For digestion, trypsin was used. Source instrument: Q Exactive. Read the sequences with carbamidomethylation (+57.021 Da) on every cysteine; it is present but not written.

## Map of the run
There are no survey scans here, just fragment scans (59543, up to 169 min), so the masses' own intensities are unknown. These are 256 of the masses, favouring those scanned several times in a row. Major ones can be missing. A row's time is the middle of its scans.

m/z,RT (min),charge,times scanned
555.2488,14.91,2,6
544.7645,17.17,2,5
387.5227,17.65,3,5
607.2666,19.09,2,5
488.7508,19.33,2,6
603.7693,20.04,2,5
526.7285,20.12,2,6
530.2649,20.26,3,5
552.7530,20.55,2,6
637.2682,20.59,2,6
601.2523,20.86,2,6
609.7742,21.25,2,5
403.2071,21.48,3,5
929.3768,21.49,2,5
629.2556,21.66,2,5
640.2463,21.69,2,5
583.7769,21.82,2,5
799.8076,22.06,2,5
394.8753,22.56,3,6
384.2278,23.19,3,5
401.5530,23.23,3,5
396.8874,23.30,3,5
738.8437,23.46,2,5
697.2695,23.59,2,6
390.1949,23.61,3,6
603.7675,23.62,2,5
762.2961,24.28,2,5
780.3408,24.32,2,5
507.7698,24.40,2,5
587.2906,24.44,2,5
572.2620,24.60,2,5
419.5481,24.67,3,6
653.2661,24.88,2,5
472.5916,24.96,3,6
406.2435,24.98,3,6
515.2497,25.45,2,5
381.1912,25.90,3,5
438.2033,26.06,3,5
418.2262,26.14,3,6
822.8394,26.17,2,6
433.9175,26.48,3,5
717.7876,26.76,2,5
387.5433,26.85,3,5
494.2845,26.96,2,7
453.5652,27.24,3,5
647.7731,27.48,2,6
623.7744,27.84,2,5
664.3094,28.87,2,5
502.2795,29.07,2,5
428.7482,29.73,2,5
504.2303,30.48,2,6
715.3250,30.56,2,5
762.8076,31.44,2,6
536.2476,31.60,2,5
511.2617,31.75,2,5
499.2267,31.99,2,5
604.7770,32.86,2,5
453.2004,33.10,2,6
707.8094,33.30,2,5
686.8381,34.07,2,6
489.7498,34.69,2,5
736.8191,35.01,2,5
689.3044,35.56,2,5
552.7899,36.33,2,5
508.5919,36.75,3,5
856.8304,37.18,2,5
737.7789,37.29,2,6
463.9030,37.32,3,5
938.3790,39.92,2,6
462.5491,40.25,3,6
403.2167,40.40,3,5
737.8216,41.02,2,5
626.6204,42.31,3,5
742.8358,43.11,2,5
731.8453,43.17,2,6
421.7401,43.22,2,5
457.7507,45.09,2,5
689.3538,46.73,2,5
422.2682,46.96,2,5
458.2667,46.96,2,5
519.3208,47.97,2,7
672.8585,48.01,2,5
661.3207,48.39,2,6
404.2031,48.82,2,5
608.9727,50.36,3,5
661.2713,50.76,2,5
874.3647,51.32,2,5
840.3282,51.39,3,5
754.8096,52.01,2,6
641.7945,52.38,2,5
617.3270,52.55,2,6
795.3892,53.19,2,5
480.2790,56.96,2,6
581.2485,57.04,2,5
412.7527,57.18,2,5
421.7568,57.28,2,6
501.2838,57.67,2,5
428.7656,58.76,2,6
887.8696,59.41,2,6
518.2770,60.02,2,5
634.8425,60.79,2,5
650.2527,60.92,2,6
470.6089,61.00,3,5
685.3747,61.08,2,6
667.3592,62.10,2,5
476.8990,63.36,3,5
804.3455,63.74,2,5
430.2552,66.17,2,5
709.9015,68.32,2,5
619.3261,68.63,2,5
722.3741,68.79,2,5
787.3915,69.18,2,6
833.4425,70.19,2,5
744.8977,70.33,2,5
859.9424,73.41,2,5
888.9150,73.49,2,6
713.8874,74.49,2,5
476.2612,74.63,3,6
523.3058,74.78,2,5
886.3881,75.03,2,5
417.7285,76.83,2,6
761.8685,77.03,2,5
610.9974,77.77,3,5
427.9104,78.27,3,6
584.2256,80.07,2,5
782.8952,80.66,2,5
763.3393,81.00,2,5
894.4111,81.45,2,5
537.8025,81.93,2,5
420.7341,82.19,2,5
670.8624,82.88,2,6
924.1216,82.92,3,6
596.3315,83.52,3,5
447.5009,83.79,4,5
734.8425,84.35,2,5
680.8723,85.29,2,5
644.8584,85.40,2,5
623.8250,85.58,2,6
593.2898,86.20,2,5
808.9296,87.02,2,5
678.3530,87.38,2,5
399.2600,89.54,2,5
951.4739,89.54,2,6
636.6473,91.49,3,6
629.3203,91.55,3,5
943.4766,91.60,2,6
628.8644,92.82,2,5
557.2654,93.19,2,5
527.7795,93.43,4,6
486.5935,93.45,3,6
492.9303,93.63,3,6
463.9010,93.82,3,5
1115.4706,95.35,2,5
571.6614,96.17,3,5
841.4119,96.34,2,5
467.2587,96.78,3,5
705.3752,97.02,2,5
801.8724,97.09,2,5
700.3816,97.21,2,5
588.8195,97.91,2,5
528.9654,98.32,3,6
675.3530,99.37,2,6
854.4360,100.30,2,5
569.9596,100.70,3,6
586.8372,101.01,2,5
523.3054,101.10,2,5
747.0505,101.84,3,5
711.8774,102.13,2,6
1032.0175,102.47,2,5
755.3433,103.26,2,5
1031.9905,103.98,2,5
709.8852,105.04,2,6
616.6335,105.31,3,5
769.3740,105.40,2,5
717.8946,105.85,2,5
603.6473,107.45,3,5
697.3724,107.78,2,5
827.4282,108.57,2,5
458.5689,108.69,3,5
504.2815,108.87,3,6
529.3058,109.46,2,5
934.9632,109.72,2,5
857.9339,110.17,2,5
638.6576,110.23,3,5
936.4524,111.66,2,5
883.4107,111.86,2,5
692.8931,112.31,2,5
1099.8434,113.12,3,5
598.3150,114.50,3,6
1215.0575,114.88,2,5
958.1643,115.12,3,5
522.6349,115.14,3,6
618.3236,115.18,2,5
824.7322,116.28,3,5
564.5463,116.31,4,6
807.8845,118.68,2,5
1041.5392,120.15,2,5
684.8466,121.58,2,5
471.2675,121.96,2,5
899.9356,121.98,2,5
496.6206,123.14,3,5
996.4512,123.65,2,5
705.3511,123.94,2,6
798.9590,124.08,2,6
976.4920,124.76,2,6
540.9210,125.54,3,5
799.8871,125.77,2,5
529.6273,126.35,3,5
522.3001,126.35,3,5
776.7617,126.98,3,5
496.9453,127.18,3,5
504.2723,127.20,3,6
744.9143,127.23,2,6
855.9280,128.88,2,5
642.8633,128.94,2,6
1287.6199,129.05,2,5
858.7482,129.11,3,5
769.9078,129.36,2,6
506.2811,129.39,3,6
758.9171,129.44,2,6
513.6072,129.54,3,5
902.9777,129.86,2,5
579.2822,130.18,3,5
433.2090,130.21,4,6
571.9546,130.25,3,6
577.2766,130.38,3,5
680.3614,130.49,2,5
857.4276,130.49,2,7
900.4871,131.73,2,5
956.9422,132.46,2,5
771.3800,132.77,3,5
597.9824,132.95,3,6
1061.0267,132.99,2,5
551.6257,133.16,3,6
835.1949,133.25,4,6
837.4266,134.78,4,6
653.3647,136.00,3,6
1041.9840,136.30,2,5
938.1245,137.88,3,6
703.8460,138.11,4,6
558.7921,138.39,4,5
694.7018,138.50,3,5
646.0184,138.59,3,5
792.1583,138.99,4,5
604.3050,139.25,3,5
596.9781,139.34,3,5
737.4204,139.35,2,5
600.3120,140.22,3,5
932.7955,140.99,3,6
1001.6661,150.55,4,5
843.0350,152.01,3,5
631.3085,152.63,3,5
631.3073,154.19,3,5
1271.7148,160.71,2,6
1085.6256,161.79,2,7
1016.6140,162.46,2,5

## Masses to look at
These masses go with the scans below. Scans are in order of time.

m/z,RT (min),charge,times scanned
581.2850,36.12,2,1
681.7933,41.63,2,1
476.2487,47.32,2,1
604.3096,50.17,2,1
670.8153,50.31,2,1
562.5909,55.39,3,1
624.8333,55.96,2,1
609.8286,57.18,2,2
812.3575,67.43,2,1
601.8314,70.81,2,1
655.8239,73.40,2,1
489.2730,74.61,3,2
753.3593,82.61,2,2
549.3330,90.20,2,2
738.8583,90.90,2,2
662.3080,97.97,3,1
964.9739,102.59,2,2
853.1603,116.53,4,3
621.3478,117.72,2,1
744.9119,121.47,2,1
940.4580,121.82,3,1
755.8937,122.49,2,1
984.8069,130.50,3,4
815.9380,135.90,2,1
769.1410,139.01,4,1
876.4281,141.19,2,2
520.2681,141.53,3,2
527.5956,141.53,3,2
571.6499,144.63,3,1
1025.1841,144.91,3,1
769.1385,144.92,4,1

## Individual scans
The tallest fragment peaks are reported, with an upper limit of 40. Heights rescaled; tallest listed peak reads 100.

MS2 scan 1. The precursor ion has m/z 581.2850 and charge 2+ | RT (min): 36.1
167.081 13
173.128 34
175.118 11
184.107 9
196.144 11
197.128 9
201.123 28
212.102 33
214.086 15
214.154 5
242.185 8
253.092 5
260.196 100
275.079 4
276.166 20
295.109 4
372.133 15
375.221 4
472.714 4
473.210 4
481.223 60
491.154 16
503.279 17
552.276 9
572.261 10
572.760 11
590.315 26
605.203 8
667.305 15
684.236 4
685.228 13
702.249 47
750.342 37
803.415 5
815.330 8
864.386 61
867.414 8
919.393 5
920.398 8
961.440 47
Ranked matches: {"KIDHDFETR with an M+1 precursor": "uncertain"}
Ions assigned: y1 (175.118), b2 (242.185), y2 (276.166), y4 (552.276), y5 (667.305), y7 (919.393), y7 isotope (920.398)

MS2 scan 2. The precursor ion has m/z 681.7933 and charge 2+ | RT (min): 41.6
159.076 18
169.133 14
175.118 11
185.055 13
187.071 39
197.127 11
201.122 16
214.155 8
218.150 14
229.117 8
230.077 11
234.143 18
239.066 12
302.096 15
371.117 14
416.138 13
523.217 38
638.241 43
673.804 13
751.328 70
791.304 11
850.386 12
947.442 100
Ranked matches: none found

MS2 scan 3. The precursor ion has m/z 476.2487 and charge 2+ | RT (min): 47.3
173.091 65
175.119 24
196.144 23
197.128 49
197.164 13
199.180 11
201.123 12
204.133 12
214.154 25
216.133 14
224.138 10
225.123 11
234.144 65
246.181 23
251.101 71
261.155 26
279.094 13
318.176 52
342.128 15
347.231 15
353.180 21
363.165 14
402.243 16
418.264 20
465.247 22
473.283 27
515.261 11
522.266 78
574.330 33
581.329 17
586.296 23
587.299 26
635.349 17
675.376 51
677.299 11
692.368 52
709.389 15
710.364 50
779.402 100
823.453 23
Ranked matches: {"TASGLGFGGGK": "secure"}
Ions assigned: b2 (173.091), y2 (204.133), y3 (261.155), y4 (318.176), y5 (465.247), y6 (522.266), y7 (635.349), y8 (692.368), y9 (779.402)

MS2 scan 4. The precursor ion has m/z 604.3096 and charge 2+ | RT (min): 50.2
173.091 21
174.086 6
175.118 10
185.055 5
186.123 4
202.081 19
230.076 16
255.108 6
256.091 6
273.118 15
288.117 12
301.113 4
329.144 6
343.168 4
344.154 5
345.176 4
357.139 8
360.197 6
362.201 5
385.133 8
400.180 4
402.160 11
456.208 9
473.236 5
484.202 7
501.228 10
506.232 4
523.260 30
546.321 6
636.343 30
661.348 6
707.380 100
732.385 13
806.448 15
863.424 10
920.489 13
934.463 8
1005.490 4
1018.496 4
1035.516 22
Ranked matches: {"TADNVAIYNAR": "secure"}
Ions assigned: b2 (173.091), y1 (175.118), int(DN-CO) (202.081), int(DN) (230.076), b3 (288.117), int(ADN) (301.113), int(DNV) (329.144), y3-NH3 (343.168), y3 (360.197), b4-NH3 (385.133), int(ADNV) (400.180), b4 (402.160), a5 (473.236), b5-NH3 (484.202), b5 (501.228), y4-NH3 (506.232), y4 (523.260), y5 (636.343), y6 (707.380), y7 (806.448), y8 (920.489), y9-NH3 (1018.496), y9 (1035.516)

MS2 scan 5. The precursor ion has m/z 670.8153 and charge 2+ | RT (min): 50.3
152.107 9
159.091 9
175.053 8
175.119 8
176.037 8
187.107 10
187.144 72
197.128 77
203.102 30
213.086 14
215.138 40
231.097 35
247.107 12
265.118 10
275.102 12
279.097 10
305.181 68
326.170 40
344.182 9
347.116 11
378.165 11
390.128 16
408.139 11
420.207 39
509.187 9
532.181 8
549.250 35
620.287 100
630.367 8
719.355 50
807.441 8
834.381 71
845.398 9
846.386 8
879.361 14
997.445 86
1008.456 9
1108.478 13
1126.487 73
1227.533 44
Ranked matches: no confident match

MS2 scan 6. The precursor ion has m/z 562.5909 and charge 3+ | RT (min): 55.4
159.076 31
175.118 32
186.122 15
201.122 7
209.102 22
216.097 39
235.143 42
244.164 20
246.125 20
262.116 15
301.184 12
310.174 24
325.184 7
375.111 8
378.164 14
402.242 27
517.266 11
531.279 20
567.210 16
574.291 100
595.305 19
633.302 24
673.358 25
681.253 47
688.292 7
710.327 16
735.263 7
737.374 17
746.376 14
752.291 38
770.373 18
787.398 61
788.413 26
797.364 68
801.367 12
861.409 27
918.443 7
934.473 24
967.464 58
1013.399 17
Ranked matches: {"AHDENNAFNVGDQVR": "secure"}
Ions assigned: y1 (175.118), b2 (209.102), int(FN) (262.116), y3 (402.242), y4 (517.266), b5 (567.210), y5 (574.291), y6 (673.358), b6 (681.253), b7-NH3 (735.263), b7 (752.291), y7-NH3 (770.373), y7 (787.398), y8 (934.473), b9 (1013.399)

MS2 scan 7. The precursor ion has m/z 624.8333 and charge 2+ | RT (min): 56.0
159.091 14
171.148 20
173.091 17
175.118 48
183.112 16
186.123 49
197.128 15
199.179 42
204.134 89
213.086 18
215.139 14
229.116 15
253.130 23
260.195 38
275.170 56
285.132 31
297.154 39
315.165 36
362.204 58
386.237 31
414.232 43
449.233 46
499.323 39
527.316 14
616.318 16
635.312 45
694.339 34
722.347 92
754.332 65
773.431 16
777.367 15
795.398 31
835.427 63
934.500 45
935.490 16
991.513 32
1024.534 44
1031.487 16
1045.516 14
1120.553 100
Ranked matches: {"KGEVISWSSAGK": "secure"}
Ions assigned: imm. W (159.091), b2 (186.123), y2 (204.134), int(EV) (229.116), y3 (275.170), b3-H2O (297.154), b3 (315.165), y4 (362.204), a4 (386.237), b4 (414.232), y5 (449.233), a5 (499.323), b5 (527.316), p-NH3++ (616.318), y6 (635.312), y7 (722.347), y8 (835.427), y9 (934.500), b10 (1045.516), y11 (1120.553)

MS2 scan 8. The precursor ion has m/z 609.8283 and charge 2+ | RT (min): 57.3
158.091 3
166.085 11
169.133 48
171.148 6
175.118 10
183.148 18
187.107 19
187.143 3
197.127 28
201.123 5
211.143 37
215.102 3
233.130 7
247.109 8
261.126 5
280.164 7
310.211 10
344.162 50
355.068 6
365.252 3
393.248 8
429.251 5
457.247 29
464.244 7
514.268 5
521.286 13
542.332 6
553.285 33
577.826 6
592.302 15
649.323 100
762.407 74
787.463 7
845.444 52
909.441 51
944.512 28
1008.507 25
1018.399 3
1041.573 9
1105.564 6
Ranked matches: {"VPLM[Oxidation]IGGATTSR": "secure"}
Ions assigned: y1-NH3 (158.091), a2 (169.133), y1 (175.118), int(PL-CO) (183.148), b2 (197.127), int(PL) (211.143), int(LM[Oxidation]-CO) (233.130), int(LM[Oxidation]) (261.126), b3 (310.211), b4-CH4SO (393.248), a4 (429.251), b4 (457.247), y4 (464.244), p-CH4SO++ (577.826), y6 (592.302), y7 (649.323), y8 (762.407), y9-CH4SO (845.444), y9 (909.441)

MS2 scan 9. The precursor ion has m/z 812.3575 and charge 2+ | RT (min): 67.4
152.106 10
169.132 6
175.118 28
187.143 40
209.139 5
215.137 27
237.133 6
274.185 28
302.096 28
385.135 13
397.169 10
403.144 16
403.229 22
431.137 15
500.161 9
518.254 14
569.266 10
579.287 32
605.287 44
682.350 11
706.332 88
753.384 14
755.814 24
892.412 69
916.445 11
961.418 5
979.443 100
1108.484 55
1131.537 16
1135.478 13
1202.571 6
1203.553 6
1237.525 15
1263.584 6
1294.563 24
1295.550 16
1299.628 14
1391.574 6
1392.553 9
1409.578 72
Ranked matches: {"LTN[Deamidated]GEESWTSDEVR": "secure"}
Ions assigned: y1 (175.118), a2 (187.143), b2 (215.137), y2 (274.185), int(N[Deamidated]GE) (302.096), int(TN[Deamidated]GE) (403.144), y3 (403.229), int(N[Deamidated]GEE) (431.137), y4 (518.254), y5 (605.287), y6 (706.332), y13++ (755.814), y7 (892.412), y8 (979.443), y9 (1108.484), y10 (1237.525), y12-H2O (1391.574), y12-NH3 (1392.553), y12 (1409.578)

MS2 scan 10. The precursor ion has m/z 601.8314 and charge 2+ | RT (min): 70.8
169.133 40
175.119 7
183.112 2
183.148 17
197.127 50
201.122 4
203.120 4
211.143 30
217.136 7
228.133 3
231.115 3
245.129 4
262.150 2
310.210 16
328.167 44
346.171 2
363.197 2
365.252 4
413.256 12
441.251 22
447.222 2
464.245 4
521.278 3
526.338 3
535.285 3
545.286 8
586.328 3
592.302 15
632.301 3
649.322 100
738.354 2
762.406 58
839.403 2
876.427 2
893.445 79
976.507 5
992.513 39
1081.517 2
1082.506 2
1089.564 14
Relative to scan 8, this peptide measures about 15.99 Da lighter. Shared peaks include that scan's b2, b3, y1, y4, y6, y7 and y8. Moved by the same mass: scan 8's b4 to 441.251, y9 to 893.445.
Ranked matches: {"VPLMIGGATTSR": "secure"}
Ions assigned: a2 (169.133), y1 (175.119), int(PL-CO) (183.148), b2 (197.127), int(PL) (211.143), int(LM-CO) (217.136), int(IGG) (228.133), int(LM) (245.129), y2 (262.150), b3 (310.210), y3-NH3 (346.171), y3 (363.197), a4 (413.256), b4 (441.251), y9++ (447.222), y4 (464.245), y5 (535.285), y6 (592.302), y7-NH3 (632.301), y7 (649.322), y8 (762.406), y9-NH3 (876.427), y9 (893.445)

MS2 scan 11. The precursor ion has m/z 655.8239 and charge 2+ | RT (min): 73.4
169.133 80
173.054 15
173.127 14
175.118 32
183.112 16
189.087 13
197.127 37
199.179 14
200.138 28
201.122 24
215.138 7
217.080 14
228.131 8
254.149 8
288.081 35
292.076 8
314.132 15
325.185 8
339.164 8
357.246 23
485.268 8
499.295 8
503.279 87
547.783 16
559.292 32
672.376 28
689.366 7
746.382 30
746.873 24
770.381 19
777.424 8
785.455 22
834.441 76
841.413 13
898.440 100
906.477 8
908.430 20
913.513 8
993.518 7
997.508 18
Ranked matches: {"TDPVGATVM[Oxidation]FTR": "secure"}
Ions assigned: y1 (175.118), a2 (189.087), b2 (217.080), int(VGA) (228.131), int(PVG) (254.149), b3 (314.132), int(PVGA) (325.185), y10++ (547.783), y6 (770.381), y7-CH4SO (777.424), y8-CH4SO (834.441), y7 (841.413), y8 (898.440), y9 (997.508)

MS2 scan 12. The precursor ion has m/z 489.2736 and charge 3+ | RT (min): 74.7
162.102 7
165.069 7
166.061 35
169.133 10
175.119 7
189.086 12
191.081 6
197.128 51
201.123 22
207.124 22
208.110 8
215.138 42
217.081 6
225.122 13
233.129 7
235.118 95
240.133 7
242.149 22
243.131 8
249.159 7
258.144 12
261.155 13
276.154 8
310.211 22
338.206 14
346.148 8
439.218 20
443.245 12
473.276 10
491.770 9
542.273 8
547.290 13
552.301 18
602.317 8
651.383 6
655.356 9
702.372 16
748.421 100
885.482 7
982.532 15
Ranked matches: {"ELLQPHPVLYEK": "secure"}
Ions assigned: int(PV-CO) (169.133), int(PV) (197.128), int(PH-CO) (207.124), a2 (215.138), b2-H2O (225.122), int(PH) (235.118), int(LQ) (242.149), b2 (243.131), y2-H2O (258.144), y2 (276.154), int(PVL) (310.211), b3-H2O (338.206), y3 (439.218), y7++ (443.245), int(PVLY) (473.276), y8++ (491.770), y9-NH3++ (547.290), y4 (552.301), int(PVLYE) (602.317), y6 (748.421), y7 (885.482), y8 (982.532)

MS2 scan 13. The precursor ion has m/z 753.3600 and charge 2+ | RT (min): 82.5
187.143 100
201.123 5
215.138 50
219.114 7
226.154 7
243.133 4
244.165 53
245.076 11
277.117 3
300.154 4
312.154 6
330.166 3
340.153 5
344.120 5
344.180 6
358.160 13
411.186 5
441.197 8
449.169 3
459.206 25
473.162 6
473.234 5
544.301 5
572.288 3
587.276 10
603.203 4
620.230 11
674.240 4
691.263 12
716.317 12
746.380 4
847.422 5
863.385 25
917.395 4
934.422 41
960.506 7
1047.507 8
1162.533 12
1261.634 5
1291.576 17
Ranked matches: {"TLEDLAASCEIAGR": "uncertain"}
Ions assigned: a2 (187.143), b2 (215.138), int(LE) (243.133), int(ED) (245.076), int(DLA) (300.154), b3 (344.180), int(LED) (358.160), b4-H2O (441.197), b4 (459.206), b5 (572.288), y8 (863.385), y9-NH3 (917.395), y9 (934.422), y10 (1047.507), y11 (1162.533), y12 (1291.576)

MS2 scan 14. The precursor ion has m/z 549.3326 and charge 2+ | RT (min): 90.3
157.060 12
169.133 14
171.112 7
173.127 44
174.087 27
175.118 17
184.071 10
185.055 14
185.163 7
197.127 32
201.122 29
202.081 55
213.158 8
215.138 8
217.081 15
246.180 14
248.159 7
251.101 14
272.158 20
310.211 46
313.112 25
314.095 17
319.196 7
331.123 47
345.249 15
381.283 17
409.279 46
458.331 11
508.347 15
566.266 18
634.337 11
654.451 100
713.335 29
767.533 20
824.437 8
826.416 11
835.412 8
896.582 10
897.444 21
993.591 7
Ranked matches: {"NSEIPVLVVK": "probable"}
Ions assigned: int(PV-CO) (169.133), a2 (174.087), b2-H2O (184.071), b2-NH3 (185.055), int(VL-CO) (185.163), int(PV) (197.127), b2 (202.081), int(VL) (213.158), int(SE) (217.081), y2 (246.180), int(IPV) (310.211), b3-H2O (313.112), b3-NH3 (314.095), b3 (331.123), y3 (345.249), int(PVLV) (409.279), y4 (458.331), int(PVLVV) (508.347), y6 (654.451), y7 (767.533), y8 (896.582)

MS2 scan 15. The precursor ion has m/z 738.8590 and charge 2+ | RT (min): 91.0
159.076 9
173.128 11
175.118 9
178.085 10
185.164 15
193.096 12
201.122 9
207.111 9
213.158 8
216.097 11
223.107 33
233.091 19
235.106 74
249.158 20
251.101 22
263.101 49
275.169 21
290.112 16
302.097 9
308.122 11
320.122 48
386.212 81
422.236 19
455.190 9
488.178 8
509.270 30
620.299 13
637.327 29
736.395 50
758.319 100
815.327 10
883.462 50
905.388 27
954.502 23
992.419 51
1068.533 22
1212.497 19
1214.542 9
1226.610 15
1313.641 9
Ranked matches: {"YSGTNAFVQSFGAK": "secure"}
Ions assigned: y2-NH3 (201.122), a2 (223.107), b2-H2O (233.091), b2 (251.101), y3 (275.169), b3-H2O (290.112), b3 (308.122), y4 (422.236), y5 (509.270), y6-NH3 (620.299), y6 (637.327), y7 (736.395), y8 (883.462), y9 (954.502), y10 (1068.533), y12 (1226.610), y13 (1313.641)
Probably mixed in: DFGYSFPCDGPGR/2 at m/z 737.81, with y1 (175.118), b2 (263.101), b3 (320.122), y4 (386.212), y7 (758.319), y8 (905.388), y9 (992.419), y11 (1212.497)

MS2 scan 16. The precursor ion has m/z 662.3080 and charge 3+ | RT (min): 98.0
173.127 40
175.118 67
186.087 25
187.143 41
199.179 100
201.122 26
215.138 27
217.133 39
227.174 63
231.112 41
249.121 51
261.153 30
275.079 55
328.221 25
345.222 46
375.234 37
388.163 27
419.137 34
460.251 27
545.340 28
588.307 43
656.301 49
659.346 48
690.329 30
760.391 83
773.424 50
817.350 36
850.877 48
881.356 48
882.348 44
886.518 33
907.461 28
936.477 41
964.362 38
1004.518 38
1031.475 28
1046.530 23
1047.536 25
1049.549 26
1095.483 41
Ranked matches: {"QGVTWNDGTPFTAQDVAR + a sodium ion in place of a proton (+21.982 Da) (site open)": "probable"}
Ions assigned: y1 (175.118), b2 (186.087), y3 (345.222), y4 (460.251), y5 (588.307), p-H2O+++ (656.301), y6 (659.346), y7 (760.391), y15++ (850.877), y8 (907.461), b9-NH3 (964.362), y9 (1004.518)

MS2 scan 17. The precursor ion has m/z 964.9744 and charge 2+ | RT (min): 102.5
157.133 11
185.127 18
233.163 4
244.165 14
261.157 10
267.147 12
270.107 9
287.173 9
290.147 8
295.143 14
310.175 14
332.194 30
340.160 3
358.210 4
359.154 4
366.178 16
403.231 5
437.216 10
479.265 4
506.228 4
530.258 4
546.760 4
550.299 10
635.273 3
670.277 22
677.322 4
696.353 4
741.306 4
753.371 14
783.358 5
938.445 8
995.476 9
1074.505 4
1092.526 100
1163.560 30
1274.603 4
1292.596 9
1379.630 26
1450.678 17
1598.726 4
Ranked matches: {"AIFFASEAPGGQGGTDIYK": "secure"}
Ions assigned: a2 (157.133), b2 (185.127), int(IF-CO) (233.163), int(IF) (261.157), int(FF-CO) (267.147), int(FF) (295.143), y2 (310.175), b3 (332.194), int(PGGQ) (340.160), int(ASEA) (359.154), int(FFA) (366.178), b4 (479.265), y11++ (546.760), b5 (550.299), y6 (696.353), y7 (753.371), y9 (938.445), y10 (995.476), y11-H2O (1074.505), y11 (1092.526), y12 (1163.560), y13-H2O (1274.603), y13 (1292.596), y14 (1379.630), y15 (1450.678)

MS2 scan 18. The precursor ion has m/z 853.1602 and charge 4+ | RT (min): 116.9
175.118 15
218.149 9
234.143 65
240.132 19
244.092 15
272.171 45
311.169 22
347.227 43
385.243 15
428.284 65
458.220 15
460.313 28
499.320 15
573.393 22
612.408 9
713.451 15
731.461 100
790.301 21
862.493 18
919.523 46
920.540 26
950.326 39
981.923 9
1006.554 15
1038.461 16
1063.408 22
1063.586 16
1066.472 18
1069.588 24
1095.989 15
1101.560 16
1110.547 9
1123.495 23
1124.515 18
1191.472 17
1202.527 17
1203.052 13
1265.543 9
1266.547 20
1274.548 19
Ranked matches: {"KEAESCDCLQGFQISHSLGGGTGAGMGTLLISK": "probable"}
Ions assigned: y2 (234.143), b2-H2O (240.132), b3-H2O (311.169), y3 (347.227), int(GTLL) (385.243), b4 (458.220), y4 (460.313), y5 (573.393), y7-H2O (713.451), y7 (731.461), y8 (862.493), y9 (919.523), b25-H2O++ (1265.543), b25++ (1274.548)

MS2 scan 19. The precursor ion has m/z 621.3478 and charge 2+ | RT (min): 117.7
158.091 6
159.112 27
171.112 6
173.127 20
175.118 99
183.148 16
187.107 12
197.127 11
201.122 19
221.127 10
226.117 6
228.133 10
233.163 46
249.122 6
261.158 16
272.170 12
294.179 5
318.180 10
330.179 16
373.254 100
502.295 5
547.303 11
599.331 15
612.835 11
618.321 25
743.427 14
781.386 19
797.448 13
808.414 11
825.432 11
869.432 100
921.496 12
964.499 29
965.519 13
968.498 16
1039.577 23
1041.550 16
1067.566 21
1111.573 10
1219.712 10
Ranked matches: {"LFGVTTLDVVR plus a sodium ion in place of a proton (+21.982 Da), site not determined": "probable"}
Ions assigned: y1-NH3 (158.091), int(VT-CO) (173.127), y1 (175.118), int(VT) (201.122), a2 (233.163), b2 (261.158), b3 (318.180), y3 (373.254), p-NH3++ (612.835), y7-NH3 (808.414), y7 (825.432), b8 (869.432), y9-NH3 (964.499), b9 (968.498), a10 (1039.577), b10 (1067.566), y10-NH3 (1111.573)

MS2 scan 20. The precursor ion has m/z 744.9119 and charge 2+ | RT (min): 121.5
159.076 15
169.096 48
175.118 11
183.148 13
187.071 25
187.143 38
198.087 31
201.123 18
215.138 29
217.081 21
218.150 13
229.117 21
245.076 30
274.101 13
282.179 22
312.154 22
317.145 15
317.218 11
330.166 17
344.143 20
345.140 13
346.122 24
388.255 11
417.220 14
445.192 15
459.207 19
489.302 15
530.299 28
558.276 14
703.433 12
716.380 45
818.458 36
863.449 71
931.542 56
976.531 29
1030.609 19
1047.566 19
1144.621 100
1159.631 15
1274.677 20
Ranked matches: {"LTDEVIDTLTAVAK": "secure"}
Ions assigned: a2 (187.143), y2-NH3 (201.123), b2 (215.138), y2 (218.150), b3-H2O (312.154), y3 (317.218), b3 (330.166), int(DEV) (344.143), int(TDE) (346.122), y4 (388.255), int(TDEV) (445.192), b4 (459.207), y5 (489.302), b5 (558.276), y7 (703.433), y8 (818.458), y9 (931.542), y10 (1030.609), y12 (1274.677)

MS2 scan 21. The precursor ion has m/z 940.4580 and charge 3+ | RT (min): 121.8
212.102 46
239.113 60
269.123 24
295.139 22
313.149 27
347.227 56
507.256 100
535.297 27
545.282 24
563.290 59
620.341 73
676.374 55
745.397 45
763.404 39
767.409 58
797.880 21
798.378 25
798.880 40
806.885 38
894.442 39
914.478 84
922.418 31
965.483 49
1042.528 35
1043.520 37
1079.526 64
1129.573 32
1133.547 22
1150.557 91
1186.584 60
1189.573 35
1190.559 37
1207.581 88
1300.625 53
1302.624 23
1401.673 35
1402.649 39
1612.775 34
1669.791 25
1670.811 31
Ranked matches: {"HTGPGILSMANAGPNTNGSQFFICTVK": "uncertain", "HTGPGILSMANAGPNTNGSQFFLCTVK": "uncertain"}
These differ only by I and L, which have the same mass.
Ions assigned (first sequence): int(PN) (212.102), b2 (239.113), int(GPN) (269.123), int(PNT-H2O) (295.139), int(PNT) (313.149), y3 (347.227), y4 (507.256), a6 (535.297), b6-H2O (545.282), b6 (563.290), y5 (620.341), b7 (676.374), b8-H2O (745.397), b8 (763.404), y6 (767.409), y14-H2O++ (797.880), y14-NH3++ (798.378), y14-NH3++ isotope (798.880), y14++ (806.885), b9 (894.442), y7 (914.478), b10 (965.483), y8 (1042.528), b11 (1079.526), y9 (1129.573), b12 (1150.557), y10 (1186.584), b13-H2O (1189.573), b13-NH3 (1190.559), b13 (1207.581), y11 (1300.625), y12 (1401.673), y14 (1612.775), y15 (1669.791)

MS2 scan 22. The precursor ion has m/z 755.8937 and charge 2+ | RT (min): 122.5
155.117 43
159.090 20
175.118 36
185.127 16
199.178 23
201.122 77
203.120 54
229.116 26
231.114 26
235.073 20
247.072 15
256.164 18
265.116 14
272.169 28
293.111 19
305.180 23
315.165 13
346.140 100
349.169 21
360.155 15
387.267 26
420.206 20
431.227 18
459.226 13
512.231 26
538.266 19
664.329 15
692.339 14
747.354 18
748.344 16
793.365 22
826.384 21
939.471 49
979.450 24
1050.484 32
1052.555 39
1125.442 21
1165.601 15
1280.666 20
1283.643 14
Ranked matches: {"VMDIIINSLYSDK": "secure"}
Ions assigned: a2 (203.120), b2 (231.114), int(INS) (315.165), b3 (346.140), y3 (349.169), int(MDI) (360.155), a4 (431.227), b4 (459.226), y4 (512.231), y7 (826.384), y8 (939.471), y9 (1052.555), y11 (1280.666)

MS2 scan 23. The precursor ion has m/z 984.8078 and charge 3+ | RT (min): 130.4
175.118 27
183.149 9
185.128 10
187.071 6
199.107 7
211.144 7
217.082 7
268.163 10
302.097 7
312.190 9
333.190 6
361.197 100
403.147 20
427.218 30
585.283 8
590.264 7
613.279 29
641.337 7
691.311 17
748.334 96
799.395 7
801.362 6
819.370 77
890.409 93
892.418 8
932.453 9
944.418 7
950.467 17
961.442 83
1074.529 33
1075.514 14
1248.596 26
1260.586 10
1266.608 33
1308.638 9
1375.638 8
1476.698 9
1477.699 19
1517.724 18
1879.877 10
Ranked matches: {"GVGFGAGVYQ[Deamidated]GTGVPLTDAEIAAAGTNDWR with an M+1 precursor": "favoured", "GVGFGAGVYQGTGVPLTDAEIAAAGTNDWR with an M+2 precursor": "outside chance"}
A deamidated peptide is hard to tell from a heavier isotope of the unmodified one.
Ions assigned (first sequence): y1 (175.118), int(PL-CO) (183.149), int(IA) (185.128), int(Q[Deamidated]G) (187.071), int(PL) (211.144), int(TD) (217.082), int(PLT) (312.190), y2 (361.197), int(PLTD) (427.218), y4 (590.264), y5 (691.311), y6 (748.334), y7-H2O (801.362), y7 (819.370), y8 (890.409), y9-NH3 (944.418), y9 (961.442), y10 (1074.529)

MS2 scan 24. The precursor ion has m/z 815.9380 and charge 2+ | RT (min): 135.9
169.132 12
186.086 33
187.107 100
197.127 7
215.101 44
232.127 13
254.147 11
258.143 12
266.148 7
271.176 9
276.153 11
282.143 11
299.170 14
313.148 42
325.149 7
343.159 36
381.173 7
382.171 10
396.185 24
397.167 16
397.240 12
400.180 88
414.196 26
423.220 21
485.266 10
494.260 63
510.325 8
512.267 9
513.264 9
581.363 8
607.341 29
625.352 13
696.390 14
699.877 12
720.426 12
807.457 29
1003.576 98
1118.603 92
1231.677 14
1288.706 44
Ranked matches: {"DVQGIDPVSLIAFEK": "secure"}
Ions assigned: int(PV-CO) (169.132), int(QG) (186.086), a2 (187.107), int(PV) (197.127), b2 (215.101), y2-H2O (258.143), y2 (276.153), int(QGI) (299.170), b3-H2O (325.149), b3 (343.159), b4-H2O (382.171), int(PVSL) (397.240), b4 (400.180), int(QGID) (414.196), y3 (423.220), a5 (485.266), y4 (494.260), int(PVSLI) (510.325), b5 (513.264), int(PVSLIA) (581.363), y5 (607.341), y13-H2O++ (699.877), y6 (720.426), y7 (807.457), y9 (1003.576), y10 (1118.603), y11 (1231.677), y12 (1288.706)

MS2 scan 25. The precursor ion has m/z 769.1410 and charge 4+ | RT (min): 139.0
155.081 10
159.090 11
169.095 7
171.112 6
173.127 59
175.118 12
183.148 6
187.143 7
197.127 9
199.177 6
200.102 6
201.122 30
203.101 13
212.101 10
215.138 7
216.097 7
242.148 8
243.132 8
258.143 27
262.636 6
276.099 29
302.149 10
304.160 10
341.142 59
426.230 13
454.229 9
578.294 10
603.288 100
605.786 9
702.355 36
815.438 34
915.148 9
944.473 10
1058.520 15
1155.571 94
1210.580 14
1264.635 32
Ranked matches: {"TVGLAADLLQSM[Oxidation]GM[Oxidation]SVAQLPGGEIVPAMER": "probable"}
Ions assigned: int(PG) (155.081), int(PA) (169.095), int(GL) (171.112), a2 (173.127), y1 (175.118), int(VP) (197.127), int(AQ) (200.102), b2 (201.122), int(PGG) (212.101), int(EI-CO) (215.138), int(QS) (216.097), int(LQ) (242.148), int(EI) (243.132), b3 (258.143), y5++ (302.149), y2 (304.160), int(PGGE) (341.142), int(PGGEI) (454.229), y11++ (578.294), y5 (603.288), y6 (702.355), y7 (815.438), y8 (944.473), y10 (1058.520), y11 (1155.571)

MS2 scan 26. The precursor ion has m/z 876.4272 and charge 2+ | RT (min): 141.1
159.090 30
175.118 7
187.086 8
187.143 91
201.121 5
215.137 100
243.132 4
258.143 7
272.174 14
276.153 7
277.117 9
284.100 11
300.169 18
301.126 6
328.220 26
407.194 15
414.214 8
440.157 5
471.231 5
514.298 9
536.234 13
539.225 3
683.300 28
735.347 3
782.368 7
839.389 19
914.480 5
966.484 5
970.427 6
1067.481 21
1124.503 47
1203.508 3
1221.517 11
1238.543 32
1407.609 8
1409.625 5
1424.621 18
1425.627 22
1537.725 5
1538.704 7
Ranked matches: unassigned

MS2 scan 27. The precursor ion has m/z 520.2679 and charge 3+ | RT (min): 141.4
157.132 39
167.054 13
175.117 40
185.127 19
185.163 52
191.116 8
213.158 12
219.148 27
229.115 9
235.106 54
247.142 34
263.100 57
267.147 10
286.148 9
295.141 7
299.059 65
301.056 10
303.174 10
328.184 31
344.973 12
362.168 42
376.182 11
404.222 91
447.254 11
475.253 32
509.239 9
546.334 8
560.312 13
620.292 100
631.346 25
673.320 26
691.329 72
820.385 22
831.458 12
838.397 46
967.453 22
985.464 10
Ranked matches: {"VLDFVFFATDTQR": "secure"}
Ions assigned: y1 (175.117), a2 (185.163), b2 (213.158), int(FV-CO) (219.148), int(LD) (229.115), int(DF-CO) (235.106), int(FV) (247.142), int(DF) (263.100), int(FF-CO) (267.147), y2-NH3 (286.148), int(FF) (295.141), y2 (303.174), b3 (328.184), int(DFV) (362.168), int(LDF) (376.182), y3 (404.222), a4 (447.254), b4 (475.253), int(DFVF) (509.239), y5 (620.292), y6-H2O (673.320), y6 (691.329), y7-H2O (820.385), y7 (838.397), y8-H2O (967.453), y8 (985.464)

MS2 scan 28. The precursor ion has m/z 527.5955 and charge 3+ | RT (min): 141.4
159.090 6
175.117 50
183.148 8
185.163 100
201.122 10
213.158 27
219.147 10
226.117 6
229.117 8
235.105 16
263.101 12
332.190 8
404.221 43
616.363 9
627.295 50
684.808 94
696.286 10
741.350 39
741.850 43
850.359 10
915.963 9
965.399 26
Ranked matches: {"VLDFVFFATDTQR with a sodium ion in place of a proton (+21.982 Da) (unlocalised)": "uncertain"}
Ions assigned: y1 (175.117), a2 (185.163), int(LD-CO) (201.122), b2 (213.158), int(LD) (229.117), int(DF-CO) (235.105), int(DF) (263.101), y3 (404.221), y10++ (627.295), y11++ (684.808), y6-NH3 (696.286), y12++ (741.350), y12++ isotope (741.850)

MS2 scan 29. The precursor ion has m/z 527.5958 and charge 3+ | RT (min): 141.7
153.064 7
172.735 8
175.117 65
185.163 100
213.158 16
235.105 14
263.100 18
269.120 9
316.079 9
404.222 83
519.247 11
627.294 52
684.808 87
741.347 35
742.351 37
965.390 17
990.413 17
Ranked matches: {"VLDFVFFATDTQR with a sodium ion in place of a proton (+21.982 Da); the site is not settled": "uncertain"}
Ions assigned: y1 (175.117), a2 (185.163), b2 (213.158), int(DF-CO) (235.105), int(DF) (263.100), y3 (404.222), y10++ (627.294), y11++ (684.808), y12++ (741.347), y8-NH3 (990.413)

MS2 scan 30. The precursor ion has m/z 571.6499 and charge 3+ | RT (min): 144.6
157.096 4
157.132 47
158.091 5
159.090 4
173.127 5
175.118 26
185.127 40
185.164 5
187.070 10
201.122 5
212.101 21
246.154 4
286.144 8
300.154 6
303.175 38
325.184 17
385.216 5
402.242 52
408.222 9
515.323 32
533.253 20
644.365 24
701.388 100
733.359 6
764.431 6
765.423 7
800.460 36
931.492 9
Ranked matches: {"AIAPNLTTMVGELVGAR": "secure"}
Ions assigned: int(VG) (157.096), a2 (157.132), y1-NH3 (158.091), y1 (175.118), b2 (185.127), int(GE) (187.070), int(PN) (212.101), y2 (246.154), y3-NH3 (286.144), int(GEL) (300.154), y3 (303.175), int(PNL) (325.184), y4-NH3 (385.216), y4 (402.242), y5 (515.323), y6 (644.365), y7 (701.388), b8-H2O (764.431), y8 (800.460), y9 (931.492)

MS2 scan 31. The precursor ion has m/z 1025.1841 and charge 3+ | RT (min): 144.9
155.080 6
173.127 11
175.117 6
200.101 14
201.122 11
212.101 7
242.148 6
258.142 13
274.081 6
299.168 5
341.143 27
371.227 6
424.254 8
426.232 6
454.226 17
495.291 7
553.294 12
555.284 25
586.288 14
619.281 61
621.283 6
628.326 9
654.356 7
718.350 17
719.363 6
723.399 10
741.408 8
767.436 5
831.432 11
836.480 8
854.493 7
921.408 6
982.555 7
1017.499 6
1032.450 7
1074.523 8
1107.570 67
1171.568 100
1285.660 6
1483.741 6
The same neutral mass as scan 25, at another charge, but 6 min later. A modification may sit on another residue here, which would move the fragments between the two sites. The peaks in common include that scan's b2, b3 and y1.
Ranked matches: {"TVGLAADLLQSMGM[Oxidation]SVAQLPGGEIVPAM[Oxidation]ER": "uncertain", "TVGLAADLLQSM[Oxidation]GMSVAQLPGGEIVPAM[Oxidation]ER": "uncertain"}
Too few site-determining ions to place the modification firmly.
Ions assigned (first sequence): int(PG) (155.080), a2 (173.127), y1 (175.117), int(AQ) (200.101), b2 (201.122), int(PGG) (212.101), int(LQ) (242.148), b3 (258.142), int(VAQ) (299.168), int(PGGE) (341.143), b4 (371.227), b5-H2O (424.254), int(PGGEI) (454.226), b6-H2O (495.291), int(PGGEIV) (553.294), y5-CH4SO (555.284), y11++ (586.288), y5 (619.281), b7 (628.326), y6-CH4SO (654.356), y6 (718.350), b8-H2O (723.399), b8 (741.408), y7-CH4SO (767.436), y7 (831.432), b9-H2O (836.480), b9 (854.493), b10 (982.555), y9 (1017.499), y10 (1074.523), y11-CH4SO (1107.570), y11 (1171.568), y14 (1483.741)

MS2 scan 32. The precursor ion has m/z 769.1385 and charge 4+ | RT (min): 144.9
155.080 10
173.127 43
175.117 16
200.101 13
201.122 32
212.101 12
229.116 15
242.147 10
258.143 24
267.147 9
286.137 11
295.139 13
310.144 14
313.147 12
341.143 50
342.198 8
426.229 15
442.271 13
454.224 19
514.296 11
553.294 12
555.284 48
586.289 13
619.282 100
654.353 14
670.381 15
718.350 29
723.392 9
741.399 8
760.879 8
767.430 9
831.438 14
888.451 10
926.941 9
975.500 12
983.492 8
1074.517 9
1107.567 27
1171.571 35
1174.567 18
Ranked matches: {"TVGLAADLLQSM[Oxidation]GMSVAQLPGGEIVPAM[Oxidation]ER": "uncertain", "TVGLAADLLQSMGM[Oxidation]SVAQLPGGEIVPAM[Oxidation]ER": "uncertain"}
Too few site-determining ions to place the modification firmly.
Ions assigned (first sequence): int(PG) (155.080), a2 (173.127), y1 (175.117), int(AQ) (200.101), b2 (201.122), int(PGG) (212.101), int(DL) (229.116), int(LQ) (242.147), b3 (258.143), y5++ (310.144), int(PGGE) (341.143), int(DLL) (342.198), int(PGGEI) (454.224), int(PGGEIV) (553.294), y5-CH4SO (555.284), y11++ (586.289), y5 (619.282), y6-CH4SO (654.353), y6 (718.350), b8-H2O (723.392), y7-CH4SO (767.430), y7 (831.438), y10 (1074.517), y11-CH4SO (1107.567), y11 (1171.571)

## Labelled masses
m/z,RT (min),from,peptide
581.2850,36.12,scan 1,KIDHDFETR with an M+1 precursor (uncertain)
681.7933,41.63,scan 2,no label
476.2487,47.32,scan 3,TASGLGFGGGK
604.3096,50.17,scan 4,TADNVAIYNAR
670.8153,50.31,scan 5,no label
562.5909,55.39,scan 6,AHDENNAFNVGDQVR
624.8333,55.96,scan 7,KGEVISWSSAGK
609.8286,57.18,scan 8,VPLM[Oxidation]IGGATTSR
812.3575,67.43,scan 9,LTN[Deamidated]GEESWTSDEVR
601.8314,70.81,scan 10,VPLMIGGATTSR
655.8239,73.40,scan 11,TDPVGATVM[Oxidation]FTR
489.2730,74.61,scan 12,ELLQPHPVLYEK
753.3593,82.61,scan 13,TLEDLAASCEIAGR (uncertain)
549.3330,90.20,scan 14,NSEIPVLVVK
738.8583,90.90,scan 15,YSGTNAFVQSFGAK
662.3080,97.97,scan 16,"QGVTWNDGTPFTAQDVAR plus a sodium ion in place of a proton (+21.982 Da), site not determined"
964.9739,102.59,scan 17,AIFFASEAPGGQGGTDIYK
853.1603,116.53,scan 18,KEAESCDCLQGFQISHSLGGGTGAGMGTLLISK
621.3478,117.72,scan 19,"LFGVTTLDVVR plus a sodium ion in place of a proton (+21.982 Da), site not determined"
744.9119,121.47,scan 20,LTDEVIDTLTAVAK
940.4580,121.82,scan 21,HTGPGILSMANAGPNTNGSQFFICTVK (I or L uncertain)
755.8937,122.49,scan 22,VMDIIINSLYSDK
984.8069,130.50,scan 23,GVGFGAGVYQ[Deamidated]GTGVPLTDAEIAAAGTNDWR with an M+1 precursor (uncertain)
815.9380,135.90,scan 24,DVQGIDPVSLIAFEK
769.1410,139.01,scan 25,TVGLAADLLQSM[Oxidation]GM[Oxidation]SVAQLPGGEIVPAMER
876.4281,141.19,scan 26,no label
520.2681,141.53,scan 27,VLDFVFFATDTQR
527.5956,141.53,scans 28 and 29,VLDFVFFATDTQR + a sodium ion in place of a proton (+21.982 Da) (site open) (only a guess)
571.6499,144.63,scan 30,AIAPNLTTMVGELVGAR
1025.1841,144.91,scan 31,TVGLAADLLQSMGM[Oxidation]SVAQLPGGEIVPAM[Oxidation]ER (site uncertain)
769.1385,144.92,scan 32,TVGLAADLLQSM[Oxidation]GMSVAQLPGGEIVPAM[Oxidation]ER (site uncertain)